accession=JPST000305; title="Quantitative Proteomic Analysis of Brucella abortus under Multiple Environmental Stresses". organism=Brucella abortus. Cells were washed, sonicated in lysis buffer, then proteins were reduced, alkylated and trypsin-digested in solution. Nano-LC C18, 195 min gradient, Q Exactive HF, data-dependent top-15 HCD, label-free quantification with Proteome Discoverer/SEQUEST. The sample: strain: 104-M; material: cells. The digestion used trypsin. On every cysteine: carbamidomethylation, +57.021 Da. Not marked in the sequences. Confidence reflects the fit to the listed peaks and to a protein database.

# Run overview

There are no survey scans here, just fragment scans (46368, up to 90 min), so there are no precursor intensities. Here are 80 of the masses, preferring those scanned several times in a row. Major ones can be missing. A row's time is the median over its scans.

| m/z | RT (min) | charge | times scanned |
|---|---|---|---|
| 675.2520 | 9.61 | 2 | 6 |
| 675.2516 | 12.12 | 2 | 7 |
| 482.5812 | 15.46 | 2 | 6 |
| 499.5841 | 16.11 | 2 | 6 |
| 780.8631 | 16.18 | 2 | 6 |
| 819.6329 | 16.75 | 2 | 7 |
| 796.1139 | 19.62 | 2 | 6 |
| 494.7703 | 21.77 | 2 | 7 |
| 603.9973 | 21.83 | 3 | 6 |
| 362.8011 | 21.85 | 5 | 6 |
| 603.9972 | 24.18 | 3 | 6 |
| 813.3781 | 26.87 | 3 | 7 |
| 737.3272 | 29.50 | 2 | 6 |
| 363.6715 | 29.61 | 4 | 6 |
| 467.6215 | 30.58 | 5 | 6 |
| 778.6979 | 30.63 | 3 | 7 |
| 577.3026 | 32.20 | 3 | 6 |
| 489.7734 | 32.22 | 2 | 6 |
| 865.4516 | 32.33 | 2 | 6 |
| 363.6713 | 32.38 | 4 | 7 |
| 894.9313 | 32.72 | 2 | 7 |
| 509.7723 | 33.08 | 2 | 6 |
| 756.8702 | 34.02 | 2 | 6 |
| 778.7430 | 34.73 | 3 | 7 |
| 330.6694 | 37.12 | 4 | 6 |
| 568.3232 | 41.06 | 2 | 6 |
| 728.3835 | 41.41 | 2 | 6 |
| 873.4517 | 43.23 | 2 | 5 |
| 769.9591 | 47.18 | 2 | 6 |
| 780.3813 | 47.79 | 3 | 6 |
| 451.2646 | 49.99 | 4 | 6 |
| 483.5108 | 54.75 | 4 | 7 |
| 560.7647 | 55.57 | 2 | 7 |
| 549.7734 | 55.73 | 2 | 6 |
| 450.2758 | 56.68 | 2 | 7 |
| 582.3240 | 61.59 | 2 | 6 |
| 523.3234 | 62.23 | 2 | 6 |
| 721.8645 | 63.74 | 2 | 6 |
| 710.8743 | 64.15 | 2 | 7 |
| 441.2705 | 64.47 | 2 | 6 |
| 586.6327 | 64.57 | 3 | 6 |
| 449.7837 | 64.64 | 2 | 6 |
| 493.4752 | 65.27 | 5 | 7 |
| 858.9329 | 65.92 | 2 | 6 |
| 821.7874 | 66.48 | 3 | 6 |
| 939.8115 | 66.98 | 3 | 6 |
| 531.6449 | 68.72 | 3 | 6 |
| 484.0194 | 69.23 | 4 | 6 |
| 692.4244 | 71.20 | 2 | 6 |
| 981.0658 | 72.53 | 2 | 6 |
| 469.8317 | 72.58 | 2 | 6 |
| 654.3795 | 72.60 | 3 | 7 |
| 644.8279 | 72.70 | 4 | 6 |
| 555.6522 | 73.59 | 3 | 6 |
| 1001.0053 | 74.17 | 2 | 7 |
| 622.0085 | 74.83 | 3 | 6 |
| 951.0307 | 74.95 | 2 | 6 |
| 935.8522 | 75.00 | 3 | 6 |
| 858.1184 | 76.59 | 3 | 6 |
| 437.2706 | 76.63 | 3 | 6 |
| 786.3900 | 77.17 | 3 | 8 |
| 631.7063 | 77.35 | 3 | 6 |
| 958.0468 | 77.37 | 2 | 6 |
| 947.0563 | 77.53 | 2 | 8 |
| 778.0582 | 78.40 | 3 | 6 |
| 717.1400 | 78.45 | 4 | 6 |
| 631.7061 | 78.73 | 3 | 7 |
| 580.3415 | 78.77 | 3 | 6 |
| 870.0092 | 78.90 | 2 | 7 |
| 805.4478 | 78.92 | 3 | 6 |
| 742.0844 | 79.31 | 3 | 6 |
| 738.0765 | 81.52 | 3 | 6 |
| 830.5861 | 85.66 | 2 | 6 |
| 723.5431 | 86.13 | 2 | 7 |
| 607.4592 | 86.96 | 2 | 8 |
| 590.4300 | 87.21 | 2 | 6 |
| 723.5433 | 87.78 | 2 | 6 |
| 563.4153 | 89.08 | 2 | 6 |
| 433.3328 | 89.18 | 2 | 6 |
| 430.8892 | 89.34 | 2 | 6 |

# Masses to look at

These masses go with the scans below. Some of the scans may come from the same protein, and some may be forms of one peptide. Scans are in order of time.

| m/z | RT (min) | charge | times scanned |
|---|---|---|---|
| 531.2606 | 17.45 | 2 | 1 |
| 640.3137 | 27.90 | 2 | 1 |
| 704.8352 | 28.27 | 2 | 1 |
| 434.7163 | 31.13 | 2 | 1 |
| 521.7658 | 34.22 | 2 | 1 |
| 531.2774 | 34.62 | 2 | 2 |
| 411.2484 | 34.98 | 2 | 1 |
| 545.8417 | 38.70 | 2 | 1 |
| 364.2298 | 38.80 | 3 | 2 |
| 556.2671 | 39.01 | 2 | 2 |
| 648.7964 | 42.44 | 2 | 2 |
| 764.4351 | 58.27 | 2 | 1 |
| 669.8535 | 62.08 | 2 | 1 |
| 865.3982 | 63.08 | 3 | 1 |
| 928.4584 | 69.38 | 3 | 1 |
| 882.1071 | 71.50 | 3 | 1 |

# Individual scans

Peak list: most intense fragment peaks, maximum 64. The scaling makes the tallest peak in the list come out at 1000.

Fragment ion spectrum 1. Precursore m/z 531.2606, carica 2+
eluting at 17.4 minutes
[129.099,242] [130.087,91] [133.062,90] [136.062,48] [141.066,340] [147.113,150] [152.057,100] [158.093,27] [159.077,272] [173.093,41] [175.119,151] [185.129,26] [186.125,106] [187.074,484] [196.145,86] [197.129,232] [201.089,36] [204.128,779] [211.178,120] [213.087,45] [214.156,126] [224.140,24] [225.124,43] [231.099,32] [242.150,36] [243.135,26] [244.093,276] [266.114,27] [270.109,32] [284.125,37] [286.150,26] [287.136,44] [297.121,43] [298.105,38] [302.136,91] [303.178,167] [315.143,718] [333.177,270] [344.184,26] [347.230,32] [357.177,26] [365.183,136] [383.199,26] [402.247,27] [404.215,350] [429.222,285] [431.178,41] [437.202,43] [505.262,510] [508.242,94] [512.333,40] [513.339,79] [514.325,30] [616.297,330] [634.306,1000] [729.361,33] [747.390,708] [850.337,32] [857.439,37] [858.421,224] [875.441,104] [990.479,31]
Annotation: [(130.087, "y1-NH3"), (147.113, "y1"), (159.077, "a2"), (173.093, "internal TA"), (186.125, "y2-H2O"), (187.074, "b2"), (201.089, "internal AE"), (213.087, "internal ET-H2O"), (214.156, "internal QI-CO"), (225.124, "internal IE-H2O"), (231.099, "internal ET"), (242.150, "internal QI"), (243.135, "internal IE"), (244.093, "internal DQ"), (284.125, "internal ETA-H2O"), (287.136, "a3"), (297.121, "b3-H2O"), (298.105, "b3-NH3"), (302.136, "internal ETA"), (333.177, "y3"), (344.184, "internal IET"), (357.177, "internal DQI"), (404.215, "y4"), (429.222, "y8-H2O++"), (431.178, "internal ETAE"), (505.262, "y5"), (616.297, "y6-H2O"), (634.306, "y6"), (747.390, "y7"), (857.439, "y8-H2O"), (858.421, "y8-NH3"), (875.441, "y8"), (990.479, "y9")]
Proposed sequence: ADQIETAEGK (confidence 0.99)

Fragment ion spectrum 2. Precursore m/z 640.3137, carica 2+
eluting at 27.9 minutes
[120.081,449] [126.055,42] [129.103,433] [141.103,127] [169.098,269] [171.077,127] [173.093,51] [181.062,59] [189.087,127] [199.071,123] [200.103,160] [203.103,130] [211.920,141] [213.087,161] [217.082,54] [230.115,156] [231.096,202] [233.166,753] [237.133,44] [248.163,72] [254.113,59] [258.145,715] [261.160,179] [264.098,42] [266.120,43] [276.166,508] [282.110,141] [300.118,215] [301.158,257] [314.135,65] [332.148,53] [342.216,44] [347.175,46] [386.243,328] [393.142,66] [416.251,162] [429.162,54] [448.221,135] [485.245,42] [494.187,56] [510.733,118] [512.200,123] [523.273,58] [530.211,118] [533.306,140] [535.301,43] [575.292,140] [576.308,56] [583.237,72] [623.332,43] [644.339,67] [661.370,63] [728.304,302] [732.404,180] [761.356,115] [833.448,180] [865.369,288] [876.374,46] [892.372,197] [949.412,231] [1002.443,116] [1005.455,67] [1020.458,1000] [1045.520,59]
Annotation: [(120.081, "imm(F)"), (189.087, "a2"), (199.071, "b2-H2O"), (217.082, "b2"), (258.145, "y3"), (300.118, "b3-H2O"), (314.135, "internal TET-H2O"), (332.148, "internal TET"), (386.243, "y4"), (429.162, "b4-H2O"), (448.221, "internal TAQF"), (523.273, "y10-H2O++"), (530.211, "b5-H2O"), (533.306, "y5"), (644.339, "y6-NH3"), (661.370, "y6"), (732.404, "y7"), (833.448, "y8"), (876.374, "b8-H2O"), (1005.455, "b9-NH3"), (1045.520, "y10-H2O")]
Proposed sequence: ESTETAQFKPAA (confidence 0.99)

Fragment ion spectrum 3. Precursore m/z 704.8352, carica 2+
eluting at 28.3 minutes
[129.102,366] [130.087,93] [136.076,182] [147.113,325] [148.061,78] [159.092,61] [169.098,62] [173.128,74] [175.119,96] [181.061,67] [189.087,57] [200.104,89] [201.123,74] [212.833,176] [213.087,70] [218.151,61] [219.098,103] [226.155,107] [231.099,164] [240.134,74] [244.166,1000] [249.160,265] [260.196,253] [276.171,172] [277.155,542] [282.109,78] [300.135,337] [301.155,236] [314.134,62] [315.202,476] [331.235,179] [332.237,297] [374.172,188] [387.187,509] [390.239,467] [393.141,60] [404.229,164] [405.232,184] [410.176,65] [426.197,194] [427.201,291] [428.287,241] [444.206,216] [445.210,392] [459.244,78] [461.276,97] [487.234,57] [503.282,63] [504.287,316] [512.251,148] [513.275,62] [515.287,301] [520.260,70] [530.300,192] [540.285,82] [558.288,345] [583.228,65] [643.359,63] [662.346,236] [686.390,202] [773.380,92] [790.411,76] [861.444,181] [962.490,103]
Against scan 2, this peptide measures about 129.04 Da heavier. Moved by the same mass: that scan's y3 to 387.187 (y4 here), y4 to 515.287 (y5 here), y5 to 662.346 (y6 here), y6 to 790.411 (y7 here), y7 to 861.444 (y8 here).
Annotation: [(148.061, "y1"), (189.087, "a2"), (219.098, "y2"), (387.187, "y4"), (515.287, "y5"), (662.346, "y6"), (773.380, "y7-NH3"), (790.411, "y7"), (861.444, "y8"), (962.490, "y9")]
Proposed sequence: ESTETAQFKPAAE (confidence 0.85)

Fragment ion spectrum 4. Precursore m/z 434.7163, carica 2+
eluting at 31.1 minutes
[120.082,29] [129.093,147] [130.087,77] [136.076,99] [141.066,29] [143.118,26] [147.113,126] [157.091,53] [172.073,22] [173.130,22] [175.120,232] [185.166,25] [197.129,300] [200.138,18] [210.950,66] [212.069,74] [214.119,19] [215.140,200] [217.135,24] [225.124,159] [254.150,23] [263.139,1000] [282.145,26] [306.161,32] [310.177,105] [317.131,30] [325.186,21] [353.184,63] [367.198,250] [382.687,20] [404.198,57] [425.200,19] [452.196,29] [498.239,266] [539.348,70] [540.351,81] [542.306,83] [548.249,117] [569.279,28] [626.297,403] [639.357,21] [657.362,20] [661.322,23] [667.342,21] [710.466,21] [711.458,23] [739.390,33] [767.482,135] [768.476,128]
Annotation: [(130.087, "y1-NH3"), (136.076, "imm(Y)"), (147.113, "y1"), (215.140, "a2"), (225.124, "b2-H2O"), (282.145, "b3-H2O"), (310.177, "y2"), (317.131, "internal GAMG"), (353.184, "b4-H2O"), (367.198, "y3"), (498.239, "y4"), (569.279, "y5"), (626.297, "y6"), (739.390, "y7")]
Proposed sequence: ELGAMGYK (confidence 0.99)

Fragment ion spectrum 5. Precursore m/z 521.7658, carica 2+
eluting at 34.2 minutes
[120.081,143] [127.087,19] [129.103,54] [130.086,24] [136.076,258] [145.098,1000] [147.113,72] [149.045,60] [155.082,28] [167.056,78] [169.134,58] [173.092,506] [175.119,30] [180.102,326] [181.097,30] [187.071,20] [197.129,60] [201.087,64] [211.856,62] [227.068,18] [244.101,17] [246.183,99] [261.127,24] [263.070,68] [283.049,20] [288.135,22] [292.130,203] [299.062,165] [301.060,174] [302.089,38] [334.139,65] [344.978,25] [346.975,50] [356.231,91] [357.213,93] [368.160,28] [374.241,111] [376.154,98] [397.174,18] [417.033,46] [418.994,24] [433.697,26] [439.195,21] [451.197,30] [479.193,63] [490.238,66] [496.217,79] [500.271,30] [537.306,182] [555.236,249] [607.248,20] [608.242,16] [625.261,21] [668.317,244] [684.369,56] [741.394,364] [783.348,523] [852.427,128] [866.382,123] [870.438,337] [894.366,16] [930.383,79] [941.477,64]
Annotation: [(120.081, "imm(F)"), (129.103, "y1-H2O"), (130.086, "y1-NH3"), (136.076, "imm(Y)"), (145.098, "a2"), (147.113, "y1"), (155.082, "b2-H2O"), (173.092, "b2"), (187.071, "internal EG"), (201.087, "internal AE"), (246.183, "y2"), (292.130, "internal YQ"), (334.139, "internal EGF"), (356.231, "y3-H2O"), (357.213, "y3-NH3"), (368.160, "internal GFY"), (374.241, "y3"), (496.217, "internal GFYQ"), (537.306, "y4"), (684.369, "y5"), (741.394, "y6"), (852.427, "y7-H2O"), (870.438, "y7"), (941.477, "y8")]
Proposed sequence: TAEGFYQVK (confidence 0.99)
Looks chimeric with: LM[+15.9949]DLGCYR, charge 2, m/z 522.24; its peaks: y1 175.119, b2 261.127, b3 376.154, y4 555.236, y5 668.317, y6 783.348, y7 930.383

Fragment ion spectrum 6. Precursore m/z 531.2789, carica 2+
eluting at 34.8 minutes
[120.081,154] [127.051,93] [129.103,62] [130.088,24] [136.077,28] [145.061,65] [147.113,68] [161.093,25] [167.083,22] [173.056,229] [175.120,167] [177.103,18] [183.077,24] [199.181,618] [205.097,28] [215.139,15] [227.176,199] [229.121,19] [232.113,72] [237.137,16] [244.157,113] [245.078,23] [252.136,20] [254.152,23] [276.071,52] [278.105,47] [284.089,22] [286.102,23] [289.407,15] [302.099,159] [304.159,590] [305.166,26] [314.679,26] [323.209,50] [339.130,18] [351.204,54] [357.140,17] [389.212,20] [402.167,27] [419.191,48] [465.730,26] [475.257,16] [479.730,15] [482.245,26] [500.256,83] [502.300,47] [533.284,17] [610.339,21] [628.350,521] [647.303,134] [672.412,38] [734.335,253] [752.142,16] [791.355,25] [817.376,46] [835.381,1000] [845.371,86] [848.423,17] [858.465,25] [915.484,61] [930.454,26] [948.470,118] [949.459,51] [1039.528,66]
Annotation: [(175.120, "y1"), (199.181, "a2"), (215.139, "internal LT"), (227.176, "b2"), (229.121, "internal DI"), (245.078, "internal DE"), (304.159, "y2"), (402.167, "y3-NH3"), (419.191, "y3"), (465.730, "y8-H2O++"), (647.303, "y5"), (734.335, "y6"), (817.376, "y7-H2O"), (835.381, "y7"), (930.454, "y8-H2O"), (948.470, "y8")]
Proposed sequence: LLTSDIDER (confidence 0.99)

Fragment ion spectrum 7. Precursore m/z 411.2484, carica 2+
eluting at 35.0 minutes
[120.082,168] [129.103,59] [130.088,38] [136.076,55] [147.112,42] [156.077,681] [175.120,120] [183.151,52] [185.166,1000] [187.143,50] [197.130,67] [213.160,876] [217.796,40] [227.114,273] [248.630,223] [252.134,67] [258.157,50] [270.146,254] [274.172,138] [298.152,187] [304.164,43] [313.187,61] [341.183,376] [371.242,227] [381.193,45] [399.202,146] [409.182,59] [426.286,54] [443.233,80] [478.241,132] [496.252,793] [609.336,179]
Annotation: [(156.077, "y1"), (185.166, "a2"), (213.160, "b2"), (227.114, "y2"), (248.630, "y5++"), (252.134, "internal PTA-H2O"), (270.146, "internal PTA"), (298.152, "y3"), (341.183, "internal PTAA"), (381.193, "y4-H2O"), (399.202, "y4"), (478.241, "y5-H2O"), (496.252, "y5"), (609.336, "y6")]
Proposed sequence: VLIPTAAH (confidence 0.99)

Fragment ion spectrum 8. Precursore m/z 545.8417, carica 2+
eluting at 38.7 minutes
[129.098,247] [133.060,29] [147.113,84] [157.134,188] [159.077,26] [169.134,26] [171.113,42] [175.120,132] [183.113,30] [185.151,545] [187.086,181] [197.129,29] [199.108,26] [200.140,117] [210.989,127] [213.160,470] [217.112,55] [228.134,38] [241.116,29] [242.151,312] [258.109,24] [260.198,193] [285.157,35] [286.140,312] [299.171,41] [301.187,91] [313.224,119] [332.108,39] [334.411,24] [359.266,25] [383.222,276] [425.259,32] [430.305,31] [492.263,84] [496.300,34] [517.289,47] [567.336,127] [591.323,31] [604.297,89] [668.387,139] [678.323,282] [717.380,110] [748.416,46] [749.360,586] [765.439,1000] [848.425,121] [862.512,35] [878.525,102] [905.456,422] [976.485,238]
Compared with scan 7, this peptide measures about 269.19 Da heavier. Shared peaks include scan 7's b2. Moved by the same mass: that scan's y1 to 425.259 (y3 here), y2 to 496.300 (y4 here), y3 to 567.336 (y5 here), y4 to 668.387 (y6 here), y5 to 765.439 (y7 here).
Annotation: [(175.120, "y1"), (213.160, "b2"), (383.222, "y7++"), (425.259, "y3"), (496.300, "y4"), (567.336, "y5"), (591.323, "internal PTAAHI"), (668.387, "y6"), (748.416, "y7-NH3"), (765.439, "y7"), (878.525, "y8")]
Proposed sequence: VLIPTAAHIR (confidence 0.99)

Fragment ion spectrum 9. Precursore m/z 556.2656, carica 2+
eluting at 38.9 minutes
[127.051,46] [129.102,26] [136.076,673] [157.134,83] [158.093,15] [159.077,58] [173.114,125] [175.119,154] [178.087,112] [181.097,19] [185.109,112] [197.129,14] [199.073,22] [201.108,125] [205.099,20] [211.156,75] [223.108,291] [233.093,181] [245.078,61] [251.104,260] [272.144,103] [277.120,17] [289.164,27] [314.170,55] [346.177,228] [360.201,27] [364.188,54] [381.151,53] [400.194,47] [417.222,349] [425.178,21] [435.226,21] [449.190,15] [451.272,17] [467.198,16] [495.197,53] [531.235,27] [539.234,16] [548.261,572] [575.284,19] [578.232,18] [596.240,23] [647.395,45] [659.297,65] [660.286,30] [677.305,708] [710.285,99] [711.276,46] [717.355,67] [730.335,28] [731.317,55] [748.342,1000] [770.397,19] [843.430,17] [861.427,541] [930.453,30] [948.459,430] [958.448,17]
Annotation: [(136.076, "imm(Y)"), (158.093, "y1-NH3"), (175.119, "y1"), (223.108, "a2"), (233.093, "b2-H2O"), (251.104, "b2"), (289.164, "y2"), (314.170, "internal LAE"), (346.177, "b3-H2O"), (360.201, "y3"), (364.188, "b3"), (400.194, "y4-NH3"), (417.222, "y4"), (435.226, "b4"), (531.235, "y5-NH3"), (548.261, "y5"), (659.297, "y6-H2O"), (677.305, "y6"), (730.335, "y7-H2O"), (731.317, "y7-NH3"), (748.342, "y7"), (861.427, "y8"), (930.453, "y9-H2O"), (948.459, "y9")]
Proposed sequence: YSLAEMGANR (confidence 0.99)

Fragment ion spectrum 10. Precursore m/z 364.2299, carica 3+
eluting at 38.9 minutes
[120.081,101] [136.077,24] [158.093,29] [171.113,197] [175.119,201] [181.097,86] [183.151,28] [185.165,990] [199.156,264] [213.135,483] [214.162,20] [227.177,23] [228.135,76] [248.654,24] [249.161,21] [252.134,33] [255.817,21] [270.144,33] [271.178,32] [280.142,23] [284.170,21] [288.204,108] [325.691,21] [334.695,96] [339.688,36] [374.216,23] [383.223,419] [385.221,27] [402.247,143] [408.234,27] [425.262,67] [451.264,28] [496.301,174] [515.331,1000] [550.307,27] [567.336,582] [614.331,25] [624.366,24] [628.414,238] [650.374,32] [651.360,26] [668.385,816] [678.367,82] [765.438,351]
Same neutral mass as scan 8, in a different charge state and at about the same time. The peaks in common include that scan's y1, y3, y4, y5, y6, y7 and y7++.
Annotation: [(158.093, "y1-NH3"), (175.119, "y1"), (185.165, "a2"), (213.135, "y3++"), (227.177, "internal LI"), (248.654, "y4++"), (252.134, "internal PTA-H2O"), (255.817, "y7+++"), (270.144, "internal PTA"), (271.178, "y2-NH3"), (280.142, "internal AAH"), (284.170, "y5++"), (288.204, "y2"), (325.691, "y6-H2O++"), (334.695, "y6++"), (374.216, "y7-H2O++"), (383.223, "y7++"), (402.247, "b8++"), (408.234, "y3-NH3"), (425.262, "y3"), (496.301, "y4"), (550.307, "y5-NH3"), (567.336, "y5"), (650.374, "y6-H2O"), (651.360, "y6-NH3"), (668.385, "y6"), (765.438, "y7")]
Proposed sequence: VLIPTAAHIR (confidence 0.99)

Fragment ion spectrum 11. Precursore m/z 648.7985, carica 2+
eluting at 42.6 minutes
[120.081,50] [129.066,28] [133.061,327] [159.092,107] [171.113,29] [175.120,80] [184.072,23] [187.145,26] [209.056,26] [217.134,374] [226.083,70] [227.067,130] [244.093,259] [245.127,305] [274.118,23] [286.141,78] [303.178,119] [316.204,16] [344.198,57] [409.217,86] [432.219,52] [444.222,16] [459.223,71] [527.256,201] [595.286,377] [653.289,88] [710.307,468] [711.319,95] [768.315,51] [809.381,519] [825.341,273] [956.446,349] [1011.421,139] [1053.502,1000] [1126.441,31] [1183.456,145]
Annotation: [(120.081, "imm(F)"), (129.066, "internal AG"), (175.120, "y1"), (217.134, "internal PF-CO"), (226.083, "b2-H2O"), (227.067, "b2-NH3"), (244.093, "b2"), (245.127, "internal PF"), (303.178, "y3"), (344.198, "internal PFV"), (432.219, "y4"), (459.223, "internal PFVD"), (527.256, "y9++"), (595.286, "y5"), (710.307, "y6"), (809.381, "y7"), (956.446, "y8"), (1053.502, "y9")]
Proposed sequence: DQPFVDYEAGR (confidence 0.99)
Looks chimeric with: IGDWGDEDYAR, charge 2, m/z 648.78; its peaks: b2 171.113, b3 286.141, y3 409.217, y5 653.289, y6 768.315, y7 825.341, y8 1011.421, y9 1126.441

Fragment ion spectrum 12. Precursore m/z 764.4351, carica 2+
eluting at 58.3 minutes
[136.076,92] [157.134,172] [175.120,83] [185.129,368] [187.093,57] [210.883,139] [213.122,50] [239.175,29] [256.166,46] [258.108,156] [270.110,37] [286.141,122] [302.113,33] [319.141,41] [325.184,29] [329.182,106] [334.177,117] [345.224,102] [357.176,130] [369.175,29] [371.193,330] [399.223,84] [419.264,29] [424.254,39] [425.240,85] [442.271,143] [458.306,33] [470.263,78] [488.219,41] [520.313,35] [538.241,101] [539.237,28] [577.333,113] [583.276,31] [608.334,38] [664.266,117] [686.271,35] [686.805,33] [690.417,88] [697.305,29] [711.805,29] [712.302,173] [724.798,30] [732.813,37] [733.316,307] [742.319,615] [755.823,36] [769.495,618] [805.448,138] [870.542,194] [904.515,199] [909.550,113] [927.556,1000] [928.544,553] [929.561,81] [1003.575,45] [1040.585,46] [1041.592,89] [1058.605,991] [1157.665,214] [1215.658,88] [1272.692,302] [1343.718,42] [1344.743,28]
Annotation: [(157.134, "a2"), (175.120, "y1"), (185.129, "b2"), (256.166, "b3"), (258.108, "internal AAD"), (286.141, "internal ADV"), (345.224, "y3"), (357.176, "internal AADV"), (371.193, "b4"), (458.306, "y4"), (470.263, "b5"), (769.495, "y7"), (870.542, "y8"), (909.550, "y9-H2O"), (927.556, "y9"), (1040.585, "y10-H2O"), (1058.605, "y10"), (1157.665, "y11"), (1272.692, "y12"), (1343.718, "y13")]
Proposed sequence: LAADVMGTPTLIVAR (confidence 0.99)
Looks chimeric with: GTVGPDVVDIGPLYK, charge 2, m/z 765.42; its peaks: y4 520.313, y5 577.333, y6 690.417, y7 805.448, y8 904.515, y11 1215.658

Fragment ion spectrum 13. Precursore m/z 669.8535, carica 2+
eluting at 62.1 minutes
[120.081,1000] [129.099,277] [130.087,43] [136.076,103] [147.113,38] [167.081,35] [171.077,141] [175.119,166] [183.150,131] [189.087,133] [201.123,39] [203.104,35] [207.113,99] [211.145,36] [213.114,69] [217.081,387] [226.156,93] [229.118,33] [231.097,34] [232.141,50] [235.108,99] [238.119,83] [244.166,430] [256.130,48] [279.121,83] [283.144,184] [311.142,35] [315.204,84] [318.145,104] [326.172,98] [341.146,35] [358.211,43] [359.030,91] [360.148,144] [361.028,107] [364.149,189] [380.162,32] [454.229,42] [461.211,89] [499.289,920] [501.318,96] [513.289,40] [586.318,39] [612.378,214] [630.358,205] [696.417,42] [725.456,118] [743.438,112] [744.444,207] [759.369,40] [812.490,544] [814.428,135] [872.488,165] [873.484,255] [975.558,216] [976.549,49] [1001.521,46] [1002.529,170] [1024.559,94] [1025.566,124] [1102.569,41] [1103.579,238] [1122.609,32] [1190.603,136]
Annotation: [(120.081, "imm(F)"), (130.087, "y1-NH3"), (136.076, "imm(Y)"), (147.113, "y1"), (183.150, "internal IP-CO"), (189.087, "a2"), (201.123, "internal SL"), (211.145, "internal IP"), (217.081, "b2"), (226.156, "y2-H2O"), (238.119, "internal PSA-H2O"), (244.166, "y2"), (256.130, "internal PSA"), (283.144, "internal FY-CO"), (311.142, "internal FY"), (315.204, "y3"), (364.149, "b3"), (499.289, "y5"), (612.378, "y6"), (725.456, "y7"), (812.490, "y8"), (975.558, "y9"), (1122.609, "y10")]
Proposed sequence: TDFYSLIPSAPK (confidence 0.99)

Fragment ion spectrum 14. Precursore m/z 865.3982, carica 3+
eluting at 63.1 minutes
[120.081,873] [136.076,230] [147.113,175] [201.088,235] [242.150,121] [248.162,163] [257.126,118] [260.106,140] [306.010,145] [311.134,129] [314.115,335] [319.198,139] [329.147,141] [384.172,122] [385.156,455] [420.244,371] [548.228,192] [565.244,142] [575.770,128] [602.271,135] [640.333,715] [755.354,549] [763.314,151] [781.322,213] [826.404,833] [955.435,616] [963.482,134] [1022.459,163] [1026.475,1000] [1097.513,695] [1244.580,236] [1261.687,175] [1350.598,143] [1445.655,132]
Annotation: [(120.081, "imm(F)"), (136.076, "imm(Y)"), (147.113, "y1"), (201.088, "internal AE"), (242.150, "internal LQ"), (248.162, "y2"), (257.126, "internal QQ"), (260.106, "b2"), (311.134, "internal QAE-H2O"), (314.115, "b3-NH3"), (319.198, "y3"), (329.147, "internal QAE"), (384.172, "b4-H2O"), (385.156, "b4-NH3"), (420.244, "y4"), (565.244, "b5"), (640.333, "y6"), (755.354, "y7"), (763.314, "b7-H2O"), (781.322, "b7"), (826.404, "y8"), (955.435, "y9"), (1022.459, "b9"), (1026.475, "y10"), (1097.513, "y11"), (1244.580, "y12"), (1350.598, "b12")]
Proposed sequence: QMAAYSELQQAEFAAEADGYTATK (confidence 0.99)

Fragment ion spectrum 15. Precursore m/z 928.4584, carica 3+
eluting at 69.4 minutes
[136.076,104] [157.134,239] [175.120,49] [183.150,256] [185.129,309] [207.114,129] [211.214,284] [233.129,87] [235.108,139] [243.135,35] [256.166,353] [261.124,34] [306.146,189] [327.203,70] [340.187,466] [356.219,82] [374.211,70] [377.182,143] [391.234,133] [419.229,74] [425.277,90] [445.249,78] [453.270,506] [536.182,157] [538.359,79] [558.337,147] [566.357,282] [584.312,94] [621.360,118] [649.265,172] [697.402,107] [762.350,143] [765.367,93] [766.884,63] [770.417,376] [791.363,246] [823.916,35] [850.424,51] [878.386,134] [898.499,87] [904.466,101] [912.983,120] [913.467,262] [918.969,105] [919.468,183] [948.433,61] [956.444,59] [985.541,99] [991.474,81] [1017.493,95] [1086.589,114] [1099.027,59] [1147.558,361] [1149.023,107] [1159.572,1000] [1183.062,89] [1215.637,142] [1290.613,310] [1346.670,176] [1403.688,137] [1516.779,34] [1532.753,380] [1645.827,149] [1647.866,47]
Annotation: [(136.076, "imm(Y)"), (157.134, "a2"), (175.120, "y1"), (185.129, "b2"), (256.166, "b3"), (306.146, "internal AYA"), (374.211, "y3"), (391.234, "a4"), (419.229, "b4"), (445.249, "y4"), (536.182, "internal PYCD"), (558.337, "y5"), (649.265, "internal PYCDL"), (762.350, "internal PYCDLI"), (766.884, "y13++"), (770.417, "y7"), (898.499, "y8"), (985.541, "y9"), (1017.493, "y17++"), (1086.589, "y10"), (1099.027, "y18++"), (1147.558, "y19++"), (1183.062, "y20++"), (1215.637, "y11"), (1346.670, "y12"), (1532.753, "y13"), (1645.827, "y14")]
Proposed sequence: AIAYAPYCDLIWMETSKPDLAQAR (confidence 0.99)
Looks chimeric with: PIEILMPALSPTMEEGK, charge 2, m/z 928.49; its peaks: b3 340.187, b4 453.270, b5 566.357, y7 791.363, y9 991.474, y11 1159.572, y12 1290.613, y13 1403.688, y14 1516.779

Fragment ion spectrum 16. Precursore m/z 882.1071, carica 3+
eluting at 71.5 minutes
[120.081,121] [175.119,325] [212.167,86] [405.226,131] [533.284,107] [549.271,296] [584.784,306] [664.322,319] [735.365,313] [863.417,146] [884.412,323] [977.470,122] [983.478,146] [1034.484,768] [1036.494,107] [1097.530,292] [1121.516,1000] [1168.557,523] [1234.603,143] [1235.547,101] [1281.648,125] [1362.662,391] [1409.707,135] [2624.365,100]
Annotation: [(120.081, "imm(F)"), (175.119, "y1"), (405.226, "y3"), (533.284, "y4"), (549.271, "b9++"), (584.784, "b10++"), (664.322, "y5"), (735.365, "y6"), (863.417, "y7"), (884.412, "b7"), (977.470, "y8"), (983.478, "b8"), (1034.484, "y9"), (1097.530, "b9"), (1121.516, "y10"), (1168.557, "b10"), (1234.603, "y11"), (1281.648, "b11"), (1362.662, "y13"), (1409.707, "b13")]
Proposed sequence: LIHEEDFVNALGALSGNQAMQMVR picked at isotope +1 (confidence 0.99)

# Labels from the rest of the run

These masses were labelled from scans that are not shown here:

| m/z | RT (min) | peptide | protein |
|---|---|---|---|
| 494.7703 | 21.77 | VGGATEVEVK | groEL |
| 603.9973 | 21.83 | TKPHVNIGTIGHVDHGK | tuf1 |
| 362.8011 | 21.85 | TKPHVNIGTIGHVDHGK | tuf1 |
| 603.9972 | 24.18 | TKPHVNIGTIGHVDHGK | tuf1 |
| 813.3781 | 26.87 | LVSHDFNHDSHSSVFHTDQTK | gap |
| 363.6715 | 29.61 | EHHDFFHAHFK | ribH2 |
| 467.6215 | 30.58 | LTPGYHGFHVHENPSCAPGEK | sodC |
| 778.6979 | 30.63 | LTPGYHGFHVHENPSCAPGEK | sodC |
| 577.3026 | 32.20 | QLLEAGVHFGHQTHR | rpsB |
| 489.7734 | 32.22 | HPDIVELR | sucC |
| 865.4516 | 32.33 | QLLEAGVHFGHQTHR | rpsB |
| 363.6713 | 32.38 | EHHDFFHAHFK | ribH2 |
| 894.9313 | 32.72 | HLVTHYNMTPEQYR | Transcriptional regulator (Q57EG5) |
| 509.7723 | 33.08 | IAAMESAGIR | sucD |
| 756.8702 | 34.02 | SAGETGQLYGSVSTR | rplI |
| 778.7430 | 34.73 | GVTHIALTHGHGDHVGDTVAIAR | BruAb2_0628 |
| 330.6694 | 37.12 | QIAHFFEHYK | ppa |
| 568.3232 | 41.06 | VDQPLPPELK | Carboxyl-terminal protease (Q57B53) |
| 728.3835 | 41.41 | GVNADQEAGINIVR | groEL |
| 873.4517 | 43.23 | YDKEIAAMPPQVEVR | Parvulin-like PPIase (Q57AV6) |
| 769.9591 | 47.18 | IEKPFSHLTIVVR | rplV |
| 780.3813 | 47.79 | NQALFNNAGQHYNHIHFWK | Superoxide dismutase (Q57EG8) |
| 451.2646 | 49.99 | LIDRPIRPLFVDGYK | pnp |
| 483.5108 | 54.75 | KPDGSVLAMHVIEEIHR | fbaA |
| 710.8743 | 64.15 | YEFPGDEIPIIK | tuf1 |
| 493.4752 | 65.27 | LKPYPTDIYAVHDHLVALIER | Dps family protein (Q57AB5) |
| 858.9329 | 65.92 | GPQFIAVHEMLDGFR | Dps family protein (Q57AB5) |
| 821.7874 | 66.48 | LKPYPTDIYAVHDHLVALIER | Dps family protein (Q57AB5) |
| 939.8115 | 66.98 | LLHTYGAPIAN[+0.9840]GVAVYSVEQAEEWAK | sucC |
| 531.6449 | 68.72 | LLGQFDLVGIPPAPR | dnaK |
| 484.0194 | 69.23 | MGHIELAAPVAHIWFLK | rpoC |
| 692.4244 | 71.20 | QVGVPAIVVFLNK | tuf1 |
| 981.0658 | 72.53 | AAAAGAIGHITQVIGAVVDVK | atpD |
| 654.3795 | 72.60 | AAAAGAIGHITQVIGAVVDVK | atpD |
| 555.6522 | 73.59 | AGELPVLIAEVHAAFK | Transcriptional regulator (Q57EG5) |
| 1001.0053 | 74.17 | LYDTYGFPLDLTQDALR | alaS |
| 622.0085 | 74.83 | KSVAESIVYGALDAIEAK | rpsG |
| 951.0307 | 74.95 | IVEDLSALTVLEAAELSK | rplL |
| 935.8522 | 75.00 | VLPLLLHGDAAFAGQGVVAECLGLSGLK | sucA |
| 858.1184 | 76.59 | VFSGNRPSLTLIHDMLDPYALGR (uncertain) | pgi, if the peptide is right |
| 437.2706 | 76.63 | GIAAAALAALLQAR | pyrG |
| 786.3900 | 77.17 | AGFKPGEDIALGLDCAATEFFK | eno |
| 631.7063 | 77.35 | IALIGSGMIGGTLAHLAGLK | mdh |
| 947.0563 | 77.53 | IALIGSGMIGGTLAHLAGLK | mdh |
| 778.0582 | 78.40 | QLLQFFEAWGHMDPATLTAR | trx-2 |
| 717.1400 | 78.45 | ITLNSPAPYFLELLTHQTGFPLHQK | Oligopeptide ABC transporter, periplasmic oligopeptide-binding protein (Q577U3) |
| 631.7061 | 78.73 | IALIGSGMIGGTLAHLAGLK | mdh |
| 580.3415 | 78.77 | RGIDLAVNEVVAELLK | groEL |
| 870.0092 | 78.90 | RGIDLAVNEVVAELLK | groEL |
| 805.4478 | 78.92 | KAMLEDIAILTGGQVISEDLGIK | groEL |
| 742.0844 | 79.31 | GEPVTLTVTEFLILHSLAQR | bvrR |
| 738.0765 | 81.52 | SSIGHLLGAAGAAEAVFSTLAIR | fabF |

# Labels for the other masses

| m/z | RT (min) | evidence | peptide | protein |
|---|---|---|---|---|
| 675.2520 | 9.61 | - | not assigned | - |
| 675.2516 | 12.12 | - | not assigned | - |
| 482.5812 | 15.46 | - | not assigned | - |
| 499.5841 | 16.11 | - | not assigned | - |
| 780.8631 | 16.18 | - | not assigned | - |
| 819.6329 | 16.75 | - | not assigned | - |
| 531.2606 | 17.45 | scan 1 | ADQIETAEGK | aceA |
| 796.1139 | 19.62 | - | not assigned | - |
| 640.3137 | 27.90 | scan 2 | ESTETAQFKPAA | aceA |
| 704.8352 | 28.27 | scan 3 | ESTETAQFKPAAE | aceA |
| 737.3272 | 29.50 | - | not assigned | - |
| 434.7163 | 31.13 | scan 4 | ELGAMGYK | aceA |
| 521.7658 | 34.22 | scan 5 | TAEGFYQVK | aceA |
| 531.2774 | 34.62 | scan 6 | LLTSDIDER | aceA |
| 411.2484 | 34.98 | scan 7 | VLIPTAAH | aceA |
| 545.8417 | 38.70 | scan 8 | VLIPTAAHIR | aceA |
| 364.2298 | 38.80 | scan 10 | VLIPTAAHIR | aceA |
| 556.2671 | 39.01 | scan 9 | YSLAEMGANR | aceA |
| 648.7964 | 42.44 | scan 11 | DQPFVDYEAGR | aceA |
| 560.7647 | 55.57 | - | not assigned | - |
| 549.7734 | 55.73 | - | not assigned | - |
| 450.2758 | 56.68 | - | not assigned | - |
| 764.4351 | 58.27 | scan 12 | LAADVMGTPTLIVAR | aceA |
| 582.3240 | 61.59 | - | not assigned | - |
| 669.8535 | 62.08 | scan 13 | TDFYSLIPSAPK | aceA |
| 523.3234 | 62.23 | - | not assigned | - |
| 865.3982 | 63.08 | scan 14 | QMAAYSELQQAEFAAEADGYTATK | aceA |
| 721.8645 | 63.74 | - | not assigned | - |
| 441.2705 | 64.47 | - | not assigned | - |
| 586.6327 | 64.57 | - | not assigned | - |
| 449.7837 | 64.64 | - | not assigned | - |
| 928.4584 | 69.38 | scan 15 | AIAYAPYCDLIWMETSKPDLAQAR | aceA |
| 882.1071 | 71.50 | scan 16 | LIHEEDFVNALGALSGNQAMQMVR picked at isotope +1 | aceA |
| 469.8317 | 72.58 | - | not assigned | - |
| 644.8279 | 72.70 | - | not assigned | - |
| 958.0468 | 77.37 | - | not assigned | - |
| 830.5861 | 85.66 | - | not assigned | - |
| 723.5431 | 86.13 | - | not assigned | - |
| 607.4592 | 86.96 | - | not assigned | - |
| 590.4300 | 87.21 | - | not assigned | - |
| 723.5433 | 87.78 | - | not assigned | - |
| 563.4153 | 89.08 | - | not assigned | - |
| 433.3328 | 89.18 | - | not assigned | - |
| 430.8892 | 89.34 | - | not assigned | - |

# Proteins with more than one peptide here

- Scans 1, 2, 3, 4, 5, 6, 7, 8, 9, 10, 11, 12, 13, 14, 15 and 16: 15 peptides of Isocitrate lyase (aceA, Q57BR0). These scans cover residues 2-13, 39-48, 52-75, 124-133, 192-201, 208-222, 230-258, 268-291, 331-338, 365-388 and 417-429 of its 429 residues.